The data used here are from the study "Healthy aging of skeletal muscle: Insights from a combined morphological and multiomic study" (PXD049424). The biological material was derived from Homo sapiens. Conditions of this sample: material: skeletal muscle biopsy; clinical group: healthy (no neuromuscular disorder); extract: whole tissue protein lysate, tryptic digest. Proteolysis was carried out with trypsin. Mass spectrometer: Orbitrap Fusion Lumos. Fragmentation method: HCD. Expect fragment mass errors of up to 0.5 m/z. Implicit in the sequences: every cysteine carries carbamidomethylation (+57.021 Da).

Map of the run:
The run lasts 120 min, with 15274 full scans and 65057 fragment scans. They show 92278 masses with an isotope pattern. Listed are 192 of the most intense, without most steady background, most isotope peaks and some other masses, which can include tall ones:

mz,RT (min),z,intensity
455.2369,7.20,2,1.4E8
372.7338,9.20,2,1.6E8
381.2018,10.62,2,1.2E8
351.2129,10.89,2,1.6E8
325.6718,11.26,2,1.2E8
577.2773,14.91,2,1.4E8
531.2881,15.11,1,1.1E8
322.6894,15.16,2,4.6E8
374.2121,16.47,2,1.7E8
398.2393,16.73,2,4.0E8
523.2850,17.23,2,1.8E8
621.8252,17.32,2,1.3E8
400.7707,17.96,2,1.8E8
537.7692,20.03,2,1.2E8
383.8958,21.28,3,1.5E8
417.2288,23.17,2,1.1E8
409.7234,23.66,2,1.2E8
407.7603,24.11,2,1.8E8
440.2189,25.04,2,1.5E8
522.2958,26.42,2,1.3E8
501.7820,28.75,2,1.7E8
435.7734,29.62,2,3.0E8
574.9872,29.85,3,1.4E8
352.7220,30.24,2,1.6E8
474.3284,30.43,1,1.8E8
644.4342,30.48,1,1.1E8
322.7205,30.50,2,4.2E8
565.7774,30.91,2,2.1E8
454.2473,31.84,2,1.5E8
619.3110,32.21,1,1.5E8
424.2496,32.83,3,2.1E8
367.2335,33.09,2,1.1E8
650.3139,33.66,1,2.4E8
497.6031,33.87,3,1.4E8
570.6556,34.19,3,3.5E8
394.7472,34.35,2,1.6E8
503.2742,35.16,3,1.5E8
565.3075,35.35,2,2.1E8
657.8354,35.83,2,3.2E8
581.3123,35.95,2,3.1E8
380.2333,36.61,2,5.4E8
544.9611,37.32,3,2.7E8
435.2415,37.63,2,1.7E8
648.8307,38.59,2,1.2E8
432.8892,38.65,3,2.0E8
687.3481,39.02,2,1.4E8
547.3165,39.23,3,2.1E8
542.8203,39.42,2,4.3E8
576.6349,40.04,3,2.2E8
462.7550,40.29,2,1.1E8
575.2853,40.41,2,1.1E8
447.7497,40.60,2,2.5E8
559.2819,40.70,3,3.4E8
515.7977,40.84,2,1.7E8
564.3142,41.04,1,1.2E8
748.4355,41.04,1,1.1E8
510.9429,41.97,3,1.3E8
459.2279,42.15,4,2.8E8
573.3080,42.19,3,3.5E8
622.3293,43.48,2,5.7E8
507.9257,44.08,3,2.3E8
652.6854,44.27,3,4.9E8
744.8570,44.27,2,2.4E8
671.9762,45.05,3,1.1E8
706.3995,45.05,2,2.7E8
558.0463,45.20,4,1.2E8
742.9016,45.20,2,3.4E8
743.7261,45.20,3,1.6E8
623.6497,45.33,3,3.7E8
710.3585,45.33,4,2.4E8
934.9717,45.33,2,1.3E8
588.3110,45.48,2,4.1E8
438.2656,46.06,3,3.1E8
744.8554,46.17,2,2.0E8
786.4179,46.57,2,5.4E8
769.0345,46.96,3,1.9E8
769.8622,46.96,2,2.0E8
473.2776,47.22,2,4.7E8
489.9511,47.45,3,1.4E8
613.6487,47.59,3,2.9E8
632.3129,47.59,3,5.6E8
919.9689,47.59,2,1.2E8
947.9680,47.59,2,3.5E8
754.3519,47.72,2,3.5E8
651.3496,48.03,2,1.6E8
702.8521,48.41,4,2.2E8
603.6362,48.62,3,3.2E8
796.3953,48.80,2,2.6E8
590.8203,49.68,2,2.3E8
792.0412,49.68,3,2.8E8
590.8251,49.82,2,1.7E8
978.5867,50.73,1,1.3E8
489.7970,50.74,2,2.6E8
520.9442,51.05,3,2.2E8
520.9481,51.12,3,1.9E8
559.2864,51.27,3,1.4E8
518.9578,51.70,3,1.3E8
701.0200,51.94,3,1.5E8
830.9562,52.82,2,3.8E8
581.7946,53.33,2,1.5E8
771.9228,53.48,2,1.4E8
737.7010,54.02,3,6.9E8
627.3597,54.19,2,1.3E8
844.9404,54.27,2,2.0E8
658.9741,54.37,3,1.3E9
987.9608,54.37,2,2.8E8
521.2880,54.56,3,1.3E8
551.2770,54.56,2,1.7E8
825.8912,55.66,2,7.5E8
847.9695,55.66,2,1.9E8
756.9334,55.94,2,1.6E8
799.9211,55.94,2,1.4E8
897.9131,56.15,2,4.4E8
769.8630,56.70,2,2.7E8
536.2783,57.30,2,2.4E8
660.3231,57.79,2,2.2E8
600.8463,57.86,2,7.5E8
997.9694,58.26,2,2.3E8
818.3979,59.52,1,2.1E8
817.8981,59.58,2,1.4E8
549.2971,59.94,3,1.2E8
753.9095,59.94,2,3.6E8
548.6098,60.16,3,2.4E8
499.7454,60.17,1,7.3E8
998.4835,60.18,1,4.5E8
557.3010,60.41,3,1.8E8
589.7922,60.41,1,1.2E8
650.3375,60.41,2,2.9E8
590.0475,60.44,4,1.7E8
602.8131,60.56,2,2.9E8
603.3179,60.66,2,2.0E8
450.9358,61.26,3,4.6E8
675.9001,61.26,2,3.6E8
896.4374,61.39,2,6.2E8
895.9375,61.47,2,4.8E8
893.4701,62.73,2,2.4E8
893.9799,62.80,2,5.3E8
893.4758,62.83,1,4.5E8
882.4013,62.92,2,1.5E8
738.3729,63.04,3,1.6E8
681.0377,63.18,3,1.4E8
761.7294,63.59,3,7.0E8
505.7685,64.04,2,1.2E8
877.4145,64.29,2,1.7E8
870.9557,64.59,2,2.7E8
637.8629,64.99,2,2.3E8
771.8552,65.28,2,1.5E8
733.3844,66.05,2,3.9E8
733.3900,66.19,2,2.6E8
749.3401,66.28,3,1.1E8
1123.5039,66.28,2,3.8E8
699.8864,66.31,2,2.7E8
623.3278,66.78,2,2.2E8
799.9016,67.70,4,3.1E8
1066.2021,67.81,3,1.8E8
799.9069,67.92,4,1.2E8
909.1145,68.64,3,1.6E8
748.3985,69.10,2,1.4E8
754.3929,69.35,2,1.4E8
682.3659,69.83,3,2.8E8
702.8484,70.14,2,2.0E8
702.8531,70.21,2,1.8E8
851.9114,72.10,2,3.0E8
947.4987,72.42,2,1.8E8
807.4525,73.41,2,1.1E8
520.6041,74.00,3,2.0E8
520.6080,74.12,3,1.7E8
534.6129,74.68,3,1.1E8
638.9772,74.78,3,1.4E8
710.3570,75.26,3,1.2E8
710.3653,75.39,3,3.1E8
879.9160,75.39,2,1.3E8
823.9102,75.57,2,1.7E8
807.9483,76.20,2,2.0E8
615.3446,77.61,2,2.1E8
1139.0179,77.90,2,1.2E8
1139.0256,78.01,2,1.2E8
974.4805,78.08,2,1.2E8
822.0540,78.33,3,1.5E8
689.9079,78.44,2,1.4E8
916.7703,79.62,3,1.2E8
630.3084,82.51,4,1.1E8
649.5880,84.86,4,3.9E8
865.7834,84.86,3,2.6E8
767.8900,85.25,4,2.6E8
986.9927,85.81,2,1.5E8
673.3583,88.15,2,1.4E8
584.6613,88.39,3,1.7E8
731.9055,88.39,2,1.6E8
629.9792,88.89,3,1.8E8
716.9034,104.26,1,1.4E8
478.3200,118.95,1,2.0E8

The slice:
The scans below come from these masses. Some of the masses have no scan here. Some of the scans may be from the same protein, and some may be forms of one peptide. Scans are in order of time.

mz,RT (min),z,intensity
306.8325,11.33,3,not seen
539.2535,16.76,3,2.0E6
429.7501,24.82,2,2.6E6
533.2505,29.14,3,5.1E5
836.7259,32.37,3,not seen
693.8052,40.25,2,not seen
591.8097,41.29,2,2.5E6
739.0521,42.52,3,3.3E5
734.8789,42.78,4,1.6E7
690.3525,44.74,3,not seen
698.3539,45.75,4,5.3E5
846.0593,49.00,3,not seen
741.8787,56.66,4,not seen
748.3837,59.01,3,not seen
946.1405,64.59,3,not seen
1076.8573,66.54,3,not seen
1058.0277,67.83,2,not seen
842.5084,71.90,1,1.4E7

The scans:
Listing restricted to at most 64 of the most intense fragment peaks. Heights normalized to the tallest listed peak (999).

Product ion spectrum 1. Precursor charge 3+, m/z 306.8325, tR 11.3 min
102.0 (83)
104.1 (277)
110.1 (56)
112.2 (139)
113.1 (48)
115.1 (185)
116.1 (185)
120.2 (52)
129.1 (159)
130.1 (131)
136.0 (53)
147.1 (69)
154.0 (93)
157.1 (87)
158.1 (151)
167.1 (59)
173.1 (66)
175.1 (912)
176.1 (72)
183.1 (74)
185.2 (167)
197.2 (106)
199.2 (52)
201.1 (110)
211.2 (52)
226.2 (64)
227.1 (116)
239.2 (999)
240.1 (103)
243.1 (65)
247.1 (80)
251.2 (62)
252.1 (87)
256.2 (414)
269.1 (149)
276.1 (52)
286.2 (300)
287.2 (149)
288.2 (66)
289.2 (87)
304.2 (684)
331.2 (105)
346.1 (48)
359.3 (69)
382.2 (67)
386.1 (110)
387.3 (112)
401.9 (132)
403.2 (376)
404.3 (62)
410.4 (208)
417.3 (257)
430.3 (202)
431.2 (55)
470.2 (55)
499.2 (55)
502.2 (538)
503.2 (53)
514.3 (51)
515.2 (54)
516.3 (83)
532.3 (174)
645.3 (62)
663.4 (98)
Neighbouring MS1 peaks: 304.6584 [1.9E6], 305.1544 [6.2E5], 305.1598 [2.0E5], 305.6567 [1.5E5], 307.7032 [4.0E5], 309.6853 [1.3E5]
Best hit: VRMDLER (99%)
Protein: Myosin-7 (MYH7, P12883) (or a close relative)
Labelled peaks:
m/z 175.1: y1
m/z 304.2: y2
m/z 417.3: y3
m/z 532.3: y4
m/z 663.4: y5
m/z 410.4: y6++
m/z 256.2: b2
m/z 387.3: b3
m/z 502.2: b4
m/z 157.1: y1-H2O
m/z 158.1: y1-NH3
m/z 645.3: y5-H2O
m/z 239.2: b2-NH3
m/z 359.3: a3
m/z 104.1: M immonium
m/z 503.2: b4 13C

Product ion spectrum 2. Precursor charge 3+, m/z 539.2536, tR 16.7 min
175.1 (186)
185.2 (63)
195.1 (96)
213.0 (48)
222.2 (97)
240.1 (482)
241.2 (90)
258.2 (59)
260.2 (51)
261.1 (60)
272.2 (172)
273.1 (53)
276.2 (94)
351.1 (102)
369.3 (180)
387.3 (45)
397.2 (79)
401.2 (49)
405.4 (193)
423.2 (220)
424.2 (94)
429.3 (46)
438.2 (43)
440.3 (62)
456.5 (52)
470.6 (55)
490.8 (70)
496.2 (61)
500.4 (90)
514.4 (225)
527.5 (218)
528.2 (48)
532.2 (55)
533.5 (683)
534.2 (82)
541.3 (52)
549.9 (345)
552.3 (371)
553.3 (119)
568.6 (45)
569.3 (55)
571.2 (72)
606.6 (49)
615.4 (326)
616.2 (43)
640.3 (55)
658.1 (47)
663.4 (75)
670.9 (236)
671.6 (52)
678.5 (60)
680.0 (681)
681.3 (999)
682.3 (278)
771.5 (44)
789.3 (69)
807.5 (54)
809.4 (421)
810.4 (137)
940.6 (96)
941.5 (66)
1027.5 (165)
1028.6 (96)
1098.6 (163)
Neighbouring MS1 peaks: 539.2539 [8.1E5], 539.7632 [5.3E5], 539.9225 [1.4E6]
Best hit: EKEMASMKEEFTR (99%)
Protein: Myosin-7 (MYH7, P12883)
Labelled peaks:
m/z 175.1: y1
m/z 276.2: y2
m/z 423.2: y3
m/z 552.3: y4
m/z 681.3: y5
m/z 809.4: y6
m/z 405.4: y6++
m/z 940.6: y7
m/z 1027.5: y8
m/z 514.4: y8++
m/z 1098.6: y9
m/z 549.9: y9++
m/z 615.4: y10++
m/z 680.0: y11++
m/z 387.3: b3
m/z 807.5: b7
m/z 534.2: y4-H2O
m/z 663.4: y5-H2O
m/z 240.1: b2-H2O
m/z 369.3: b3-H2O
m/z 571.2: b5-H2O
m/z 789.3: b7-H2O
m/z 670.9: b11++ or y11-H2O++
m/z 533.5: precursor-H2O+++
m/z 553.3: y4 13C
m/z 682.3: y5 13C
m/z 810.4: y6 13C
m/z 941.5: y7 13C
m/z 1028.6: y8 13C

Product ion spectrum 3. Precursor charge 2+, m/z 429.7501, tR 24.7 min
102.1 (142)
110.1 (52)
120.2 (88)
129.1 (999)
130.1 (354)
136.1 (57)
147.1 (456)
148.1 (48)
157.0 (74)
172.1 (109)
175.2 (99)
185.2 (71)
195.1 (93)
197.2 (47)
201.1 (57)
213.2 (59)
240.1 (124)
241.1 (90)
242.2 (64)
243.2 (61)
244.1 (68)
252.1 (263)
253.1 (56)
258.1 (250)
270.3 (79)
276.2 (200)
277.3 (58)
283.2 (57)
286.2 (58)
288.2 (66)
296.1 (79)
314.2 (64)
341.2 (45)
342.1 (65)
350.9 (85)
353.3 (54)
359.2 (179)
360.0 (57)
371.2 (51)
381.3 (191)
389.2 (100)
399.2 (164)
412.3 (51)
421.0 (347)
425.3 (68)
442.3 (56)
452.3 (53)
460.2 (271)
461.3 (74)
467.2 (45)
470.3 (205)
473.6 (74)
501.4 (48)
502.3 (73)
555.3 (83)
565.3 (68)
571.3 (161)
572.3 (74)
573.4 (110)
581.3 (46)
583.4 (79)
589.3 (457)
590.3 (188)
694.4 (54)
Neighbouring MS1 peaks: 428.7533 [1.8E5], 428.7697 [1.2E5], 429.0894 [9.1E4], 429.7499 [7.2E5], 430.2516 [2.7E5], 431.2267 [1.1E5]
Best hit: [+27.9949]-LKEALEK (90%)
Protein: Myosin-7 (MYH7, P12883) (or a close relative)
Labelled peaks:
m/z 147.1: y1
m/z 276.2: y2
m/z 389.2: y3
m/z 460.2: y4
m/z 589.3: y5
m/z 359.2: y6++
m/z 270.3: b2
m/z 399.2: b3
m/z 470.3: b4
m/z 583.4: b5
m/z 129.1: y1-H2O
m/z 258.1: y2-H2O
m/z 571.3: y5-H2O
m/z 252.1: b2-H2O
m/z 381.3: b3-H2O
m/z 452.3: b4-H2O
m/z 565.3: b5-H2O
m/z 694.4: b6-H2O
m/z 555.3: a5
m/z 421.0: precursor-H2O++
m/z 461.3: y4 13C
m/z 590.3: y5 13C

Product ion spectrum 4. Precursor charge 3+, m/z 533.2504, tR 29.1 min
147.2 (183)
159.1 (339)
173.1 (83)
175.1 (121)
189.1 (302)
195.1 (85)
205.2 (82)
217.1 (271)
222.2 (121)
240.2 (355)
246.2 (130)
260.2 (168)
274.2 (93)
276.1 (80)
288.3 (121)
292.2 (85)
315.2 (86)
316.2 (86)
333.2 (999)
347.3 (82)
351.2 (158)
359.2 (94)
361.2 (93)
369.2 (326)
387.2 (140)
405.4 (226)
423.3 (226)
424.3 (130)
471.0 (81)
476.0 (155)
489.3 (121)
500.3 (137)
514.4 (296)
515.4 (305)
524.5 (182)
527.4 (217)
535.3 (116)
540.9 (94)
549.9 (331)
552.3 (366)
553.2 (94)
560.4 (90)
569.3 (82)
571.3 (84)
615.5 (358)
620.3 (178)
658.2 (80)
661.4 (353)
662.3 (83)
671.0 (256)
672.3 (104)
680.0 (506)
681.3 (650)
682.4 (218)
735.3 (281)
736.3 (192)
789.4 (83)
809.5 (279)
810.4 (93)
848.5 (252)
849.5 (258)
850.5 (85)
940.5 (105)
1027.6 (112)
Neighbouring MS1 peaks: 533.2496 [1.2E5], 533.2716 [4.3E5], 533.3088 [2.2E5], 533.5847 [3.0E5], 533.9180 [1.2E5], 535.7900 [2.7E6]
Relative to scan 2, the neutral mass is about 18.01 Da lighter. Recurring here: that scan's y6, y6++, y7, y8, y8++, y9++, y10++ and y11++. Moved by the same mass: scan 2's b3 to 369.2, b7 to 789.4.
Best hit: E[-18.0106]KEMASMKEEFTR (65%); else EKE[-18.0106]MASMKEEFTR (25%)
The fragments leave the site open.
Protein: Myosin-7 (MYH7, P12883)
Labelled peaks, assuming the first:
m/z 175.1: y1
m/z 276.1: y2
m/z 423.3: y3
m/z 552.3: y4
m/z 681.3: y5
m/z 809.5: y6
m/z 405.4: y6++
m/z 940.5: y7
m/z 471.0: y7++
m/z 1027.6: y8
m/z 514.4: y8++
m/z 549.9: y9++
m/z 615.5: y10++
m/z 680.0: y11++
m/z 240.2: b2
m/z 369.2: b3
m/z 500.3: b4
m/z 571.3: b5
m/z 658.2: b6
m/z 789.4: b7
m/z 535.3: y4-NH3
m/z 351.2: b3-H2O
m/z 527.4: precursor-H2O+++
m/z 682.4: y5 13C
m/z 810.4: y6 13C

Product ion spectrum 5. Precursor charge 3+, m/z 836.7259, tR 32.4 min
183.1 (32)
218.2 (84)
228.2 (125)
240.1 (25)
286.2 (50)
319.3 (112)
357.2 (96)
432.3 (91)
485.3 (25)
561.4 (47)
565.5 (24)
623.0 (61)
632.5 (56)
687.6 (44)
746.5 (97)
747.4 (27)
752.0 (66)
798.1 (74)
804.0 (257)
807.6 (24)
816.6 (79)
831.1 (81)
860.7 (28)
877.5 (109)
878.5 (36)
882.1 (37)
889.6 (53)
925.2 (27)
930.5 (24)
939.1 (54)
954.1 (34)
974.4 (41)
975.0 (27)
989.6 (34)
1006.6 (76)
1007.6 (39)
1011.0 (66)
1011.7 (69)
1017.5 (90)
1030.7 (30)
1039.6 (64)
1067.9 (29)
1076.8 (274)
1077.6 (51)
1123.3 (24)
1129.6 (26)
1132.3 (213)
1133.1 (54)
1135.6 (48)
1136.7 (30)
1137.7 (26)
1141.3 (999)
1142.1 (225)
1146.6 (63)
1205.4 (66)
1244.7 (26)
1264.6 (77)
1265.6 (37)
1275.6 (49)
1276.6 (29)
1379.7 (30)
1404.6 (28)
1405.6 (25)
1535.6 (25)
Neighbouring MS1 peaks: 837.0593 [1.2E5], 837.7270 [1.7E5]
Best hit: VKEMNERLEDEEEMNAELTAK (99%)
Protein: Myosin-7 (MYH7, P12883) (or a close relative)
Labelled peaks:
m/z 218.2: y2
m/z 319.3: y3
m/z 432.3: y4
m/z 561.4: y5
m/z 632.5: y6
m/z 746.5: y7
m/z 877.5: y8
m/z 1006.6: y9
m/z 1135.6: y10
m/z 1264.6: y11
m/z 1379.7: y12
m/z 889.6: y15++
m/z 954.1: y16++
m/z 1011.0: y17++
m/z 1076.8: y18++
m/z 1141.3: y19++
m/z 804.0: y20+++
m/z 228.2: b2
m/z 357.2: b3
m/z 1129.6: b9
m/z 565.5: b9++
m/z 1244.7: b10
m/z 623.0: b10++
m/z 752.0: b12++
m/z 816.6: b13++
m/z 882.1: b14++
m/z 939.1: b15++
m/z 989.6: y9-NH3
m/z 1132.3: y19-H2O++
m/z 831.1: precursor-H2O+++
m/z 747.4: y7 13C
m/z 878.5: y8 13C
m/z 1007.6: y9 13C
m/z 1136.7: y10 13C
m/z 1265.6: y11 13C

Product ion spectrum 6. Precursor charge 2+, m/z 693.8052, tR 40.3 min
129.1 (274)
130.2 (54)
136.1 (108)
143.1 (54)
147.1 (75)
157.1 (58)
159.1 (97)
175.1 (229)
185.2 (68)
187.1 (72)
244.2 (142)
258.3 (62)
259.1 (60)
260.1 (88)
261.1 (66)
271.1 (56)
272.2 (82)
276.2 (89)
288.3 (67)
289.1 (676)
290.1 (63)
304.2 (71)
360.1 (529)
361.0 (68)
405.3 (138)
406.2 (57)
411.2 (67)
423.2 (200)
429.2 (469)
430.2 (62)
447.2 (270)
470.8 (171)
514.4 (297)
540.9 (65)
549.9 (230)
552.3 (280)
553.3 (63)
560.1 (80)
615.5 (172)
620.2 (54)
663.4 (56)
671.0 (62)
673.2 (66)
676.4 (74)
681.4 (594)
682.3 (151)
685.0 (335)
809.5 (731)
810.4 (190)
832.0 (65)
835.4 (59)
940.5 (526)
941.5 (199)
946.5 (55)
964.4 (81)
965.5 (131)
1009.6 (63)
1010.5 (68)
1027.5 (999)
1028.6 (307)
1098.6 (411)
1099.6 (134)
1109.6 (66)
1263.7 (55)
Relative to scan 2, this peptide measures about 229.14 Da lighter. The peaks in common include scan 2's y5, y6, y7, y8, y8++, y9, y9++ and y10++.
Best hit: [+27.9949]-EMASMKEEFTR (90%)
Protein: Myosin-7 (MYH7, P12883)
Labelled peaks:
m/z 175.1: y1
m/z 276.2: y2
m/z 423.2: y3
m/z 552.3: y4
m/z 681.4: y5
m/z 809.5: y6
m/z 940.5: y7
m/z 470.8: y7++
m/z 1027.5: y8
m/z 514.4: y8++
m/z 1098.6: y9
m/z 549.9: y9++
m/z 615.5: y10++
m/z 289.1: b2
m/z 360.1: b3
m/z 447.2: b4
m/z 835.4: b7
m/z 964.4: b8
m/z 157.1: y1-H2O
m/z 258.3: y2-H2O
m/z 663.4: y5-H2O
m/z 1009.6: y8-H2O
m/z 1010.5: y8-NH3
m/z 271.1: b2-H2O
m/z 429.2: b4-H2O
m/z 560.1: b5-H2O
m/z 946.5: b8-H2O
m/z 405.3: y3-H2O or y6++
m/z 685.0: precursor-H2O++
m/z 361.0: b3 13C
m/z 430.2: b4-H2O 13C
m/z 553.3: y4 13C
m/z 682.3: y5 13C
m/z 810.4: y6 13C
m/z 941.5: y7 13C
m/z 1028.6: y8 13C
m/z 1099.6: y9 13C

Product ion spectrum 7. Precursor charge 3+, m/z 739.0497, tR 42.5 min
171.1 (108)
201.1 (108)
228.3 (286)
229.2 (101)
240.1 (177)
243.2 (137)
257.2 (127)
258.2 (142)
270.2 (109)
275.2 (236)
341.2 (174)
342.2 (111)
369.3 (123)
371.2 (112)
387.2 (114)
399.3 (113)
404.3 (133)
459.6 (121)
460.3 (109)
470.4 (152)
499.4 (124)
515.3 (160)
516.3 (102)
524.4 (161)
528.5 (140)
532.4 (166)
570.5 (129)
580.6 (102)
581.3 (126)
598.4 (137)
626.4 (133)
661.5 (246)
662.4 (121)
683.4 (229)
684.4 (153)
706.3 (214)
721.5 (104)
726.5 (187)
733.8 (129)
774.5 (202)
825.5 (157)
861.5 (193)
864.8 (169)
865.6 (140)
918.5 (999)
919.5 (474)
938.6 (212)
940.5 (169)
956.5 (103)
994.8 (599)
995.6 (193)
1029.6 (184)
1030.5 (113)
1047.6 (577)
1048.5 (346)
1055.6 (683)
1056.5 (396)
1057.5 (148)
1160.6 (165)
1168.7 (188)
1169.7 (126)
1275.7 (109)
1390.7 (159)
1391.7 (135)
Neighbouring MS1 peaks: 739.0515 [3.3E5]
Best hit: VKLEQQVDDLEGSLEQEKK (90%)
Protein: Myosin-7 (MYH7, P12883) (or a close relative)
Labelled peaks:
m/z 275.2: y2
m/z 404.3: y3
m/z 532.4: y4
m/z 661.5: y5
m/z 774.5: y6
m/z 861.5: y7
m/z 918.5: y8
m/z 1047.6: y9
m/z 524.4: y9++
m/z 1160.6: y10
m/z 1275.7: y11
m/z 1390.7: y12
m/z 994.8: y17++
m/z 706.3: y18+++
m/z 228.3: b2
m/z 341.2: b3
m/z 171.1: b3++
m/z 470.4: b4
m/z 598.4: b5
m/z 726.5: b6
m/z 825.5: b7
m/z 940.5: b8
m/z 1055.6: b9
m/z 528.5: b9++
m/z 1168.7: b10
m/z 721.5: b13++
m/z 387.2: y3-NH3
m/z 1029.6: y9-H2O
m/z 515.3: y4-NH3 or y9-H2O++
m/z 662.4: y5 13C
m/z 919.5: y8 13C
m/z 1030.5: y9-H2O 13C
m/z 1048.5: y9 13C
m/z 1056.5: b9 13C
m/z 1169.7: b10 13C
m/z 1391.7: y12 13C

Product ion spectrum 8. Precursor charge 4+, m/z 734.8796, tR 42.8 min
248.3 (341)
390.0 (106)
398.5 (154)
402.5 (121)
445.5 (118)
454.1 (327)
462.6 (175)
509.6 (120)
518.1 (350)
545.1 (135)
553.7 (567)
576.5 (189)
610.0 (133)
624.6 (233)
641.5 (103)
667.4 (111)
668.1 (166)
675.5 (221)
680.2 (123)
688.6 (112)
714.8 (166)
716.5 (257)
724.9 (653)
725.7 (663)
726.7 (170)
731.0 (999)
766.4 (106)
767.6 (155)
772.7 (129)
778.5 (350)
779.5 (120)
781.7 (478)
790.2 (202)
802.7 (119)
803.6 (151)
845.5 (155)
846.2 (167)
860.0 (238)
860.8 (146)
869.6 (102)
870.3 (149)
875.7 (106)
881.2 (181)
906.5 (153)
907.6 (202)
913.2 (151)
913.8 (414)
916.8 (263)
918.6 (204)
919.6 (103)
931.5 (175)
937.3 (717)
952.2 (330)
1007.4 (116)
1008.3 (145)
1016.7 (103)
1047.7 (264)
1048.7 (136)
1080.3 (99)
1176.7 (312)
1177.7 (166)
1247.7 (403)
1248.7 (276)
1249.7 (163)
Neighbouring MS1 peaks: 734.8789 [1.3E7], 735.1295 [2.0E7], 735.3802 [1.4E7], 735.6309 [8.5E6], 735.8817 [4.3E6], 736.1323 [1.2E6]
Best hit: KALQEAHQQALDDLQAEEDKVNTLTK (99%)
Protein: Myosin-7 (MYH7, P12883)
Labelled peaks:
m/z 248.3: y2
m/z 576.5: y5
m/z 675.5: y6
m/z 803.6: y7
m/z 402.5: y7++
m/z 918.6: y8
m/z 1047.7: y9
m/z 1176.7: y10
m/z 1247.7: y11
m/z 688.6: y12++
m/z 802.7: y14++
m/z 860.0: y15++
m/z 916.8: y16++
m/z 952.2: y17++
m/z 1080.3: y19++
m/z 766.4: y20+++
m/z 641.5: b6
m/z 778.5: b7
m/z 390.0: b7++
m/z 906.5: b8
m/z 454.1: b8++
m/z 518.1: b9++
m/z 553.7: b10++
m/z 610.0: b11++
m/z 724.9: b13++
m/z 781.7: b14++
m/z 845.5: b15++
m/z 881.2: b16++
m/z 937.3: y25+++ or b17-NH3++
m/z 779.5: b7 13C
m/z 919.6: y8 13C
m/z 1048.7: y9 13C
m/z 1177.7: y10 13C

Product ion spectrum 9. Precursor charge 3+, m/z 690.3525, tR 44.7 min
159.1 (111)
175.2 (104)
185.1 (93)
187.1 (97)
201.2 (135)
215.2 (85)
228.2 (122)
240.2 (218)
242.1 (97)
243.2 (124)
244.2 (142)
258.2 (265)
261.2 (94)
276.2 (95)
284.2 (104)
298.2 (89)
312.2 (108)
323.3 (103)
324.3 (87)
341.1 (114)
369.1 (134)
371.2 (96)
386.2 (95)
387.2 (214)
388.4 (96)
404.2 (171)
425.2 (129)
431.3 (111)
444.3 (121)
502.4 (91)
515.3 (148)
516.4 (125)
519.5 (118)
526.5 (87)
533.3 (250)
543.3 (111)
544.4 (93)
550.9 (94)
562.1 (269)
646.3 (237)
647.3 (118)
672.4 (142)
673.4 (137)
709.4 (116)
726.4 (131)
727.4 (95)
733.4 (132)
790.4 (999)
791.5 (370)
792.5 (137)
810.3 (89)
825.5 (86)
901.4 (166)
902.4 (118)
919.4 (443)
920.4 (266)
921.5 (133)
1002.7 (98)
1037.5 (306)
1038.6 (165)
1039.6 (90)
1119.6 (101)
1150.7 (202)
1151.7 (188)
Best hit: VKLEQQVDD[-18.0106]LEGSLEQEK (45%); else VKLEQQVD[-18.0106]DLEGSLEQEK (45%)
The fragments leave the site open.
Protein: Myosin-7 (MYH7, P12883) (or a close relative)
Labelled peaks, assuming the first:
m/z 276.2: y2
m/z 404.2: y3
m/z 533.3: y4
m/z 646.3: y5
m/z 733.4: y6
m/z 790.4: y7
m/z 919.4: y8
m/z 672.4: y12++
m/z 228.2: b2
m/z 726.4: b6
m/z 825.5: b7
m/z 1037.5: b9
m/z 519.5: b9++
m/z 1150.7: b10
m/z 258.2: y2-H2O
m/z 387.2: y3-NH3
m/z 515.3: y4-H2O
m/z 901.4: y8-H2O
m/z 323.3: b3-H2O
m/z 709.4: b6-NH3
m/z 647.3: y5 13C
m/z 791.5: y7 13C
m/z 902.4: y8-H2O 13C
m/z 920.4: y8 13C
m/z 1038.6: b9 13C

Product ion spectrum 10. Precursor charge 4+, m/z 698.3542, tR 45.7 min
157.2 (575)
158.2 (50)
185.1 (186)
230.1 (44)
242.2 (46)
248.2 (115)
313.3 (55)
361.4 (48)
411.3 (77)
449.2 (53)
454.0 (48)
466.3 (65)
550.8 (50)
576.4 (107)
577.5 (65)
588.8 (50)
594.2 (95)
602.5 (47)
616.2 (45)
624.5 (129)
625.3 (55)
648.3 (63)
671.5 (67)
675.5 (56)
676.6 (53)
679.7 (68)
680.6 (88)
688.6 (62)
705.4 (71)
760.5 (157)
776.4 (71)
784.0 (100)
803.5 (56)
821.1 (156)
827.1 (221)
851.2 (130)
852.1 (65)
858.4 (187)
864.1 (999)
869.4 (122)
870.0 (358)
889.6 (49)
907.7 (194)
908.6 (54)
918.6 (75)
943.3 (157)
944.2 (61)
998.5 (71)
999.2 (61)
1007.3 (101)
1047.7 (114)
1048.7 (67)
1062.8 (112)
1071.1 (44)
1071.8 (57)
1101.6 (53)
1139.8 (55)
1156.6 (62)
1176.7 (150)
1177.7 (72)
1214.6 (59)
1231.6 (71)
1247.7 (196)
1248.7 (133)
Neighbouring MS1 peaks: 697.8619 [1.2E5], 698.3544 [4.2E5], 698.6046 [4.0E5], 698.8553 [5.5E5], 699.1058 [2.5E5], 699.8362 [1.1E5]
Against scan 8, this peptide measures about 146.10 Da lighter. The peaks in common include that scan's y5, y6, y7, y8, y9, y10, y11 and y12++. Moved by the same mass, divided by the ion's charge: that scan's y19++ to 1007.3 (y18++ here).
Best hit: ALQEAHQQALD[-18.0106]DLQAEEDKVNTLTK (60%); else ALQEAHQQALDD[-18.0106]LQAEEDKVNTLTK (30%)
The fragments leave the site open.
Protein: Myosin-7 (MYH7, P12883)
Labelled peaks, assuming the first:
m/z 248.2: y2
m/z 361.4: y3
m/z 576.4: y5
m/z 675.5: y6
m/z 803.5: y7
m/z 918.6: y8
m/z 1047.7: y9
m/z 1176.7: y10
m/z 1247.7: y11
m/z 624.5: y11++
m/z 688.6: y12++
m/z 851.2: y15++
m/z 907.7: y16++
m/z 943.3: y17++
m/z 1007.3: y18++
m/z 1071.1: y19++
m/z 1139.8: y20++
m/z 784.0: y21+++
m/z 827.1: y22+++
m/z 185.1: b2
m/z 313.3: b3
m/z 594.2: b11++
m/z 230.1: y2-H2O
m/z 760.5: b7-H2O
m/z 157.2: a2
m/z 1048.7: y9 13C
m/z 1177.7: y10 13C
m/z 1248.7: y11 13C

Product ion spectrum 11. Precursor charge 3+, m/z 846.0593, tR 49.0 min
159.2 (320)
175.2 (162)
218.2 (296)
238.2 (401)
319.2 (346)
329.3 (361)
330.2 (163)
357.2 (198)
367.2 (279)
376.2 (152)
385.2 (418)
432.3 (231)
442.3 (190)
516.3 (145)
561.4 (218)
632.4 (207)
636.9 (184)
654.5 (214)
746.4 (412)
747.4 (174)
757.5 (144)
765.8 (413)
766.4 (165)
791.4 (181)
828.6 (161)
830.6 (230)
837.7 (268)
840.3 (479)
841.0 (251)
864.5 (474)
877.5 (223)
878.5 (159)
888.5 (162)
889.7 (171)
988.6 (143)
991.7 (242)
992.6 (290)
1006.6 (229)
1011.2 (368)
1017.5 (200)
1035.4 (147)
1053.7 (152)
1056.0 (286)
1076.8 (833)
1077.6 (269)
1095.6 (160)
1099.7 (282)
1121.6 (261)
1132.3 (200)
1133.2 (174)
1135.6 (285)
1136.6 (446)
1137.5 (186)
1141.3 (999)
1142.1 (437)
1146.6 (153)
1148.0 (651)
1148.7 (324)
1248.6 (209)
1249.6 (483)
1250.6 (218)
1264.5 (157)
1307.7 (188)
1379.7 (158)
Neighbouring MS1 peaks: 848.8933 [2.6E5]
Against scan 5, this peptide measures about 28.00 Da heavier. The peaks in common include that scan's y9, y10, y11, y12, y15++, y17++, y18++ and y19++. Moved by the same mass, divided by the ion's charge: that scan's b3 to 385.2, b10++ to 636.9, b12++ to 765.8, b13++ to 830.6.
Best hit: [+27.9949]-VKEMNERLEDEEEMNAELTAK (85%)
Protein: Myosin-7 (MYH7, P12883) (or a close relative)
Labelled peaks:
m/z 218.2: y2
m/z 319.2: y3
m/z 432.3: y4
m/z 561.4: y5
m/z 632.4: y6
m/z 746.4: y7
m/z 877.5: y8
m/z 1006.6: y9
m/z 1135.6: y10
m/z 1264.5: y11
m/z 1379.7: y12
m/z 889.7: y15++
m/z 1011.2: y17++
m/z 1076.8: y18++
m/z 1141.3: y19++
m/z 385.2: b3
m/z 516.3: b4
m/z 636.9: b10++
m/z 765.8: b12++
m/z 830.6: b13++
m/z 988.6: b16++
m/z 238.2: b2-H2O
m/z 367.2: b3-H2O
m/z 357.2: a3
m/z 840.3: precursor-H2O+++
m/z 747.4: y7 13C
m/z 878.5: y8 13C

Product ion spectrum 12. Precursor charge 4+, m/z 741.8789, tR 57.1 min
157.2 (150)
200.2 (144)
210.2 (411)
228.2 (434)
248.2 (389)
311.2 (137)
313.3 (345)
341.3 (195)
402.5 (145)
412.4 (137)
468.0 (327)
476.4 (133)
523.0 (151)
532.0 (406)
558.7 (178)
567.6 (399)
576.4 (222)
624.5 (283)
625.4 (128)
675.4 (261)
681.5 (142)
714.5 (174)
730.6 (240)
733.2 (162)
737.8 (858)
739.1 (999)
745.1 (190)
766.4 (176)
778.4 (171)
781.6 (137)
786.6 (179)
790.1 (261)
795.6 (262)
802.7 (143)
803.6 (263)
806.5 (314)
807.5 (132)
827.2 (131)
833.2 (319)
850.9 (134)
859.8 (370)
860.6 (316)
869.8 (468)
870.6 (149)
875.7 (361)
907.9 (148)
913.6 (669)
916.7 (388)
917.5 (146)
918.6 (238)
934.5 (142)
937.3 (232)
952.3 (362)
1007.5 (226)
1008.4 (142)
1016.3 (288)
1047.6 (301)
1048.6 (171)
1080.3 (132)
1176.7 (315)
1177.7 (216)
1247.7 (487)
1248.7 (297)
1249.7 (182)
Against scan 8, this peptide measures about 28.00 Da heavier. Shared peaks include that scan's y9, y10, y11, y14++, y16++, y17++, y19++ and y20+++. Shifted by that mass, divided by the ion's charge: that scan's b7 to 806.5, b8 to 934.5, b8++ to 468.0, b9++ to 532.0, b10++ to 567.6.
Best hit: [+27.9949]-KALQEAHQQALDDLQAEEDKVNTLTK (85%)
Protein: Myosin-7 (MYH7, P12883)
Labelled peaks:
m/z 248.2: y2
m/z 576.4: y5
m/z 675.4: y6
m/z 803.6: y7
m/z 402.5: y7++
m/z 918.6: y8
m/z 1047.6: y9
m/z 1176.7: y10
m/z 1247.7: y11
m/z 745.1: y13++
m/z 802.7: y14++
m/z 916.7: y16++
m/z 952.3: y17++
m/z 1016.3: y18++
m/z 1080.3: y19++
m/z 766.4: y20+++
m/z 790.1: y21+++
m/z 833.2: y22+++
m/z 875.7: y23+++
m/z 157.2: b1
m/z 228.2: b2
m/z 341.3: b3
m/z 806.5: b7
m/z 934.5: b8
m/z 468.0: b8++
m/z 532.0: b9++
m/z 567.6: b10++
m/z 681.5: b12++
m/z 739.1: b13++
m/z 795.6: b14++
m/z 210.2: b2-H2O
m/z 200.2: a2
m/z 313.3: a3
m/z 786.6: b14-H2O++ or y7-NH3
m/z 859.8: b15++ or y15++
m/z 807.5: b7 13C
m/z 1048.6: y9 13C
m/z 1177.7: y10 13C

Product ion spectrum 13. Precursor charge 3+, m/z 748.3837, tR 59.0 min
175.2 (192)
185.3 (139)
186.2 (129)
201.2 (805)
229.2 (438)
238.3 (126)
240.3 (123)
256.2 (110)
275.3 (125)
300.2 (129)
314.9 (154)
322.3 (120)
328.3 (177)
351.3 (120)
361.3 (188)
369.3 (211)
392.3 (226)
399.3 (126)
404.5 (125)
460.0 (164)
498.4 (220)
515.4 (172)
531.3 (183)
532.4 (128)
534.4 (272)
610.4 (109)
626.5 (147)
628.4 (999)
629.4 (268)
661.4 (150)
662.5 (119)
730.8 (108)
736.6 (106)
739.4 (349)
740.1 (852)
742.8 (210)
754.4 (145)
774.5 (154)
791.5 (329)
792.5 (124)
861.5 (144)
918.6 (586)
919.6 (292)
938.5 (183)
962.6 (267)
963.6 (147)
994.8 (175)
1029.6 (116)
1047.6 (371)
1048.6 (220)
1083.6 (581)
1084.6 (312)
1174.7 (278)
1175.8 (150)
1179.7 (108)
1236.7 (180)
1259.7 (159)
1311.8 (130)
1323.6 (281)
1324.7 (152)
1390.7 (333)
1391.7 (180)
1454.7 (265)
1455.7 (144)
Relative to scan 7, the neutral mass is about 28.00 Da heavier. Shared peaks include scan 7's y4, y5, y6, y7, y8, y9, y12 and y17++. Moved by the same mass, divided by the ion's charge: that scan's b2 to 256.2, b3 to 369.3, b3++ to 185.3, b4 to 498.4, b5 to 626.5.
Best hit: [+27.9949]-VKLEQQVDDLEGSLEQEKK (90%)
Protein: Myosin-7 (MYH7, P12883) (or a close relative)
Labelled peaks:
m/z 275.3: y2
m/z 532.4: y4
m/z 661.4: y5
m/z 774.5: y6
m/z 861.5: y7
m/z 918.6: y8
m/z 460.0: y8++
m/z 1047.6: y9
m/z 1390.7: y12
m/z 994.8: y17++
m/z 256.2: b2
m/z 369.3: b3
m/z 185.3: b3++
m/z 498.4: b4
m/z 626.5: b5
m/z 754.4: b6
m/z 1083.6: b9
m/z 1029.6: y9-H2O
m/z 238.3: b2-H2O
m/z 351.3: b3-H2O
m/z 1179.7: b10-NH3
m/z 515.4: y4-NH3 or y9-H2O++
m/z 742.8: precursor-H2O+++
m/z 919.6: y8 13C
m/z 1048.6: y9 13C
m/z 1084.6: b9 13C
m/z 1391.7: y12 13C

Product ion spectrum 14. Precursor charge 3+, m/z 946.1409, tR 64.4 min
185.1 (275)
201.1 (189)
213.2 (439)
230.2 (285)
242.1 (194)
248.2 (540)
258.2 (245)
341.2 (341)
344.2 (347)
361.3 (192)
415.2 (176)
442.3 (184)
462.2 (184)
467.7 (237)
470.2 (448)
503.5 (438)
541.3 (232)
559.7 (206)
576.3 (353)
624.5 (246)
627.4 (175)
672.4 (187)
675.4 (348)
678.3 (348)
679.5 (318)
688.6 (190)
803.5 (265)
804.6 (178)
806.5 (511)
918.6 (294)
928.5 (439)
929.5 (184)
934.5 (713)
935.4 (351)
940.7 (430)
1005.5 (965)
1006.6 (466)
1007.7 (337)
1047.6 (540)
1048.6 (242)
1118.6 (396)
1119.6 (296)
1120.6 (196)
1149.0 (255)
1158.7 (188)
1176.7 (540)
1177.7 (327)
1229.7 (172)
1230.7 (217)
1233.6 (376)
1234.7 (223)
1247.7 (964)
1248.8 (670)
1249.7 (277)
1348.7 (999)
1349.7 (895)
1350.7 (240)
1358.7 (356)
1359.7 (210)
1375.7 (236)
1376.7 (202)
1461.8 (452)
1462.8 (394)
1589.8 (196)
Relative to scan 12, this peptide measures about 128.09 Da lighter. Recurring here: that scan's y2, y5, y6, y7, y8, y9, y10 and y11. Moved by the same mass, divided by the ion's charge: scan 12's b3 to 213.2 (b2 here), b7 to 678.3 (b6 here), b8 to 806.5 (b7 here), b9++ to 467.7 (b8++ here), b10++ to 503.5 (b9++ here).
Best hit: [+27.9949]-ALQEAHQQALDDLQAEEDKVNTLTK (65%)
Protein: Myosin-7 (MYH7, P12883), if the peptide is right
Labelled peaks:
m/z 248.2: y2
m/z 361.3: y3
m/z 462.2: y4
m/z 576.3: y5
m/z 675.4: y6
m/z 803.5: y7
m/z 918.6: y8
m/z 1047.6: y9
m/z 1176.7: y10
m/z 1247.7: y11
m/z 624.5: y11++
m/z 1375.7: y12
m/z 688.6: y12++
m/z 1149.0: y20++
m/z 213.2: b2
m/z 341.2: b3
m/z 470.2: b4
m/z 541.3: b5
m/z 678.3: b6
m/z 806.5: b7
m/z 934.5: b8
m/z 467.7: b8++
m/z 1005.5: b9
m/z 503.5: b9++
m/z 1118.6: b10
m/z 1233.6: b11
m/z 1348.7: b12
m/z 1461.8: b13
m/z 1589.8: b14
m/z 230.2: y2-H2O
m/z 1158.7: y10-H2O
m/z 1230.7: y11-NH3
m/z 185.1: a2
m/z 442.3: a4
m/z 1229.7: y11-H2O or b22-H2O++
m/z 804.6: y7 13C
m/z 935.4: b8 13C
m/z 1006.6: b9 13C
m/z 1048.6: y9 13C
m/z 1119.6: b10 13C
m/z 1177.7: y10 13C
m/z 1234.7: b11 13C
m/z 1349.7: b12 13C
m/z 1376.7: y12 13C
m/z 1462.8: b13 13C

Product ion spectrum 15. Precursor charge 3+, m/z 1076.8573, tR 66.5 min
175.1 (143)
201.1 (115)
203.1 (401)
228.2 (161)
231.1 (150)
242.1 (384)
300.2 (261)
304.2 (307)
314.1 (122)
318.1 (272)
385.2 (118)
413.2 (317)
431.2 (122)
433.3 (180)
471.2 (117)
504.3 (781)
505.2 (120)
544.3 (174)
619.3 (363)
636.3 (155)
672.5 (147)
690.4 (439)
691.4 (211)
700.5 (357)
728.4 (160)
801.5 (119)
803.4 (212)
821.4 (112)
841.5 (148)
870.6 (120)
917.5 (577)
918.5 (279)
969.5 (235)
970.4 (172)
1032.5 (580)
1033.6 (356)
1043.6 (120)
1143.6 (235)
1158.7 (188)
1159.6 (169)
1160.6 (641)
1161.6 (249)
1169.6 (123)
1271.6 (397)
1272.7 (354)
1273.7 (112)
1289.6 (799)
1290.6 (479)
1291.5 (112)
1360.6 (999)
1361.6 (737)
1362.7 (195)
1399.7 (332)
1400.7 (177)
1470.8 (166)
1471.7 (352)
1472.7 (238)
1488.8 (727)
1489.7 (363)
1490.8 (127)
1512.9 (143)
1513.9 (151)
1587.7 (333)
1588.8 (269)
Best hit: MVSLLQEKNDLQ[+0.9840]LQVQAEQDNLADAEER (45%); else MVSLLQEKNDLQLQ[+0.9840]VQAEQDNLADAEER (15%); else MVSLLQEKNDLQLQVQ[+0.9840]AEQDNLADAEER (10%); else MVSLLQEKN[+0.9840]DLQLQVQAEQDNLADAEER (10%)
The fragments leave the site open.
Protein: Myosin-7 (MYH7, P12883), if the peptide is right
Labelled peaks, assuming the first:
m/z 175.1: y1
m/z 304.2: y2
m/z 433.3: y3
m/z 504.3: y4
m/z 619.3: y5
m/z 690.4: y6
m/z 803.4: y7
m/z 917.5: y8
m/z 1032.5: y9
m/z 1160.6: y10
m/z 1289.6: y11
m/z 1360.6: y12
m/z 1488.8: y13
m/z 1587.7: y14
m/z 1399.7: y24++
m/z 231.1: b2
m/z 318.1: b3
m/z 431.2: b4
m/z 544.3: b5
m/z 672.5: b6
m/z 801.5: b7
m/z 1043.6: b9
m/z 1158.7: b10
m/z 1271.6: b11
m/z 1513.9: b13
m/z 821.4: b14++
m/z 1143.6: y10-NH3
m/z 1470.8: y13-H2O
m/z 300.2: b3-H2O
m/z 413.2: b4-H2O
m/z 203.1: a2
m/z 505.2: y4 13C
m/z 691.4: y6 13C
m/z 918.5: y8 13C
m/z 1033.6: y9 13C
m/z 1159.6: b10 13C
m/z 1161.6: y10 13C
m/z 1272.7: b11 13C
m/z 1290.6: y11 13C
m/z 1361.6: y12 13C
m/z 1489.7: y13 13C
m/z 1588.8: y14 13C

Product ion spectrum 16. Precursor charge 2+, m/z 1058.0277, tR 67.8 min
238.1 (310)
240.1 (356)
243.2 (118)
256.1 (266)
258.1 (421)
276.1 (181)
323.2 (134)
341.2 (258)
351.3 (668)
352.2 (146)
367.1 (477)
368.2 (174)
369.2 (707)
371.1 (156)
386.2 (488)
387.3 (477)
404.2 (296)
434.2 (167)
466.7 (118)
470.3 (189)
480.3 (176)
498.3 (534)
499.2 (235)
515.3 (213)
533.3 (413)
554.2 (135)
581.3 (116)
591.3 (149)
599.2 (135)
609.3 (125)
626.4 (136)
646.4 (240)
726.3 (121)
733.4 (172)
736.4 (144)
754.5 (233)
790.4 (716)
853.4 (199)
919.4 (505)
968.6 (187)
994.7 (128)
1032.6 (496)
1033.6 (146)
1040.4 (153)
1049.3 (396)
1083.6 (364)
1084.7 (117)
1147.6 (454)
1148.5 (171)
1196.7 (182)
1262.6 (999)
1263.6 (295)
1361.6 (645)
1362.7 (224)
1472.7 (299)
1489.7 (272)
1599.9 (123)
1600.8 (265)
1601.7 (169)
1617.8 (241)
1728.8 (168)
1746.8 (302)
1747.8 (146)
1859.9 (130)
Compared with scan 13, the neutral mass is about 128.09 Da lighter. Recurring here: that scan's b2, b3, b4, b5, b6 and b9. Moved by the same mass: that scan's y4 to 404.2 (y3 here), y5 to 533.3 (y4 here), y6 to 646.4 (y5 here), y7 to 733.4 (y6 here), y8 to 790.4 (y7 here).
Best hit: [+27.9949]-VKLEQQVDDLEGSLEQEK (90%)
Protein: Myosin-7 (MYH7, P12883) (or a close relative)
Labelled peaks:
m/z 276.1: y2
m/z 404.2: y3
m/z 533.3: y4
m/z 646.4: y5
m/z 733.4: y6
m/z 790.4: y7
m/z 919.4: y8
m/z 1032.6: y9
m/z 1147.6: y10
m/z 1262.6: y11
m/z 1361.6: y12
m/z 1489.7: y13
m/z 1617.8: y14
m/z 1746.8: y15
m/z 1859.9: y16
m/z 994.7: y17++
m/z 256.1: b2
m/z 369.2: b3
m/z 498.3: b4
m/z 626.4: b5
m/z 754.5: b6
m/z 853.4: b7
m/z 968.6: b8
m/z 1083.6: b9
m/z 1196.7: b10
m/z 258.1: y2-H2O
m/z 386.2: y3-H2O
m/z 515.3: y4-H2O
m/z 1472.7: y13-NH3
m/z 1600.8: y14-NH3
m/z 1728.8: y15-H2O
m/z 238.1: b2-H2O
m/z 351.3: b3-H2O
m/z 480.3: b4-H2O
m/z 609.3: b5-NH3
m/z 736.4: b6-H2O
m/z 341.2: a3
m/z 470.3: a4
m/z 726.3: a6 or b13-H2O++
m/z 1049.3: precursor-H2O++
m/z 499.2: b4 13C
m/z 1033.6: y9 13C
m/z 1084.7: b9 13C
m/z 1148.5: y10 13C
m/z 1263.6: y11 13C
m/z 1362.7: y12 13C
m/z 1601.7: y14-NH3 13C
m/z 1747.8: y15 13C

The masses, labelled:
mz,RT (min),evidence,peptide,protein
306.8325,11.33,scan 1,VRMDLER,MYH7 (or a close relative)
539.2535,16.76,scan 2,EKEMASMKEEFTR,MYH7
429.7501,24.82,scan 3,[+27.9949]-LKEALEK,MYH7 (or a close relative)
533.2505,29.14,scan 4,E[-18.0106]KEMASMKEEFTR (site uncertain),MYH7
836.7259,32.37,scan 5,VKEMNERLEDEEEMNAELTAK,MYH7 (or a close relative)
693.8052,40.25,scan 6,[+27.9949]-EMASMKEEFTR,MYH7
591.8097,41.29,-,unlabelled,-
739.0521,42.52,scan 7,VKLEQQVDDLEGSLEQEKK,MYH7 (or a close relative)
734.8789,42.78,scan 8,KALQEAHQQALDDLQAEEDKVNTLTK,MYH7
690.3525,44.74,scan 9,VKLEQQVDD[-18.0106]LEGSLEQEK (site uncertain),MYH7 (or a close relative)
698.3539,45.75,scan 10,ALQEAHQQALD[-18.0106]DLQAEEDKVNTLTK (site uncertain),MYH7
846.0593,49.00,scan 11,[+27.9949]-VKEMNERLEDEEEMNAELTAK,MYH7 (or a close relative)
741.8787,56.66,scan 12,[+27.9949]-KALQEAHQQALDDLQAEEDKVNTLTK,MYH7
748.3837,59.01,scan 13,[+27.9949]-VKLEQQVDDLEGSLEQEKK,MYH7 (or a close relative)
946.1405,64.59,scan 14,[+27.9949]-ALQEAHQQALDDLQAEEDKVNTLTK (uncertain),"MYH7, if the peptide is right"
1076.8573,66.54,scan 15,MVSLLQEKNDLQ[+0.9840]LQVQAEQDNLADAEER (only a guess),"MYH7, if the peptide is right"
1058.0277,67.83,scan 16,[+27.9949]-VKLEQQVDDLEGSLEQEK,MYH7 (or a close relative)
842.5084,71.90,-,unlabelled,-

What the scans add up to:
- Scans 1, 2, 3, 4, 5, 6, 7, 8, 9, 10, 11, 12, 13 and 16: 9 peptides of Myosin-7 (MYH7, P12883). These scans cover residues 846-865, 919-939, 997-1022 and 1025-1050 of its 1935 residues. 5 of the peptides could also come from a close relative. Scans 14 and 15 may belong here too.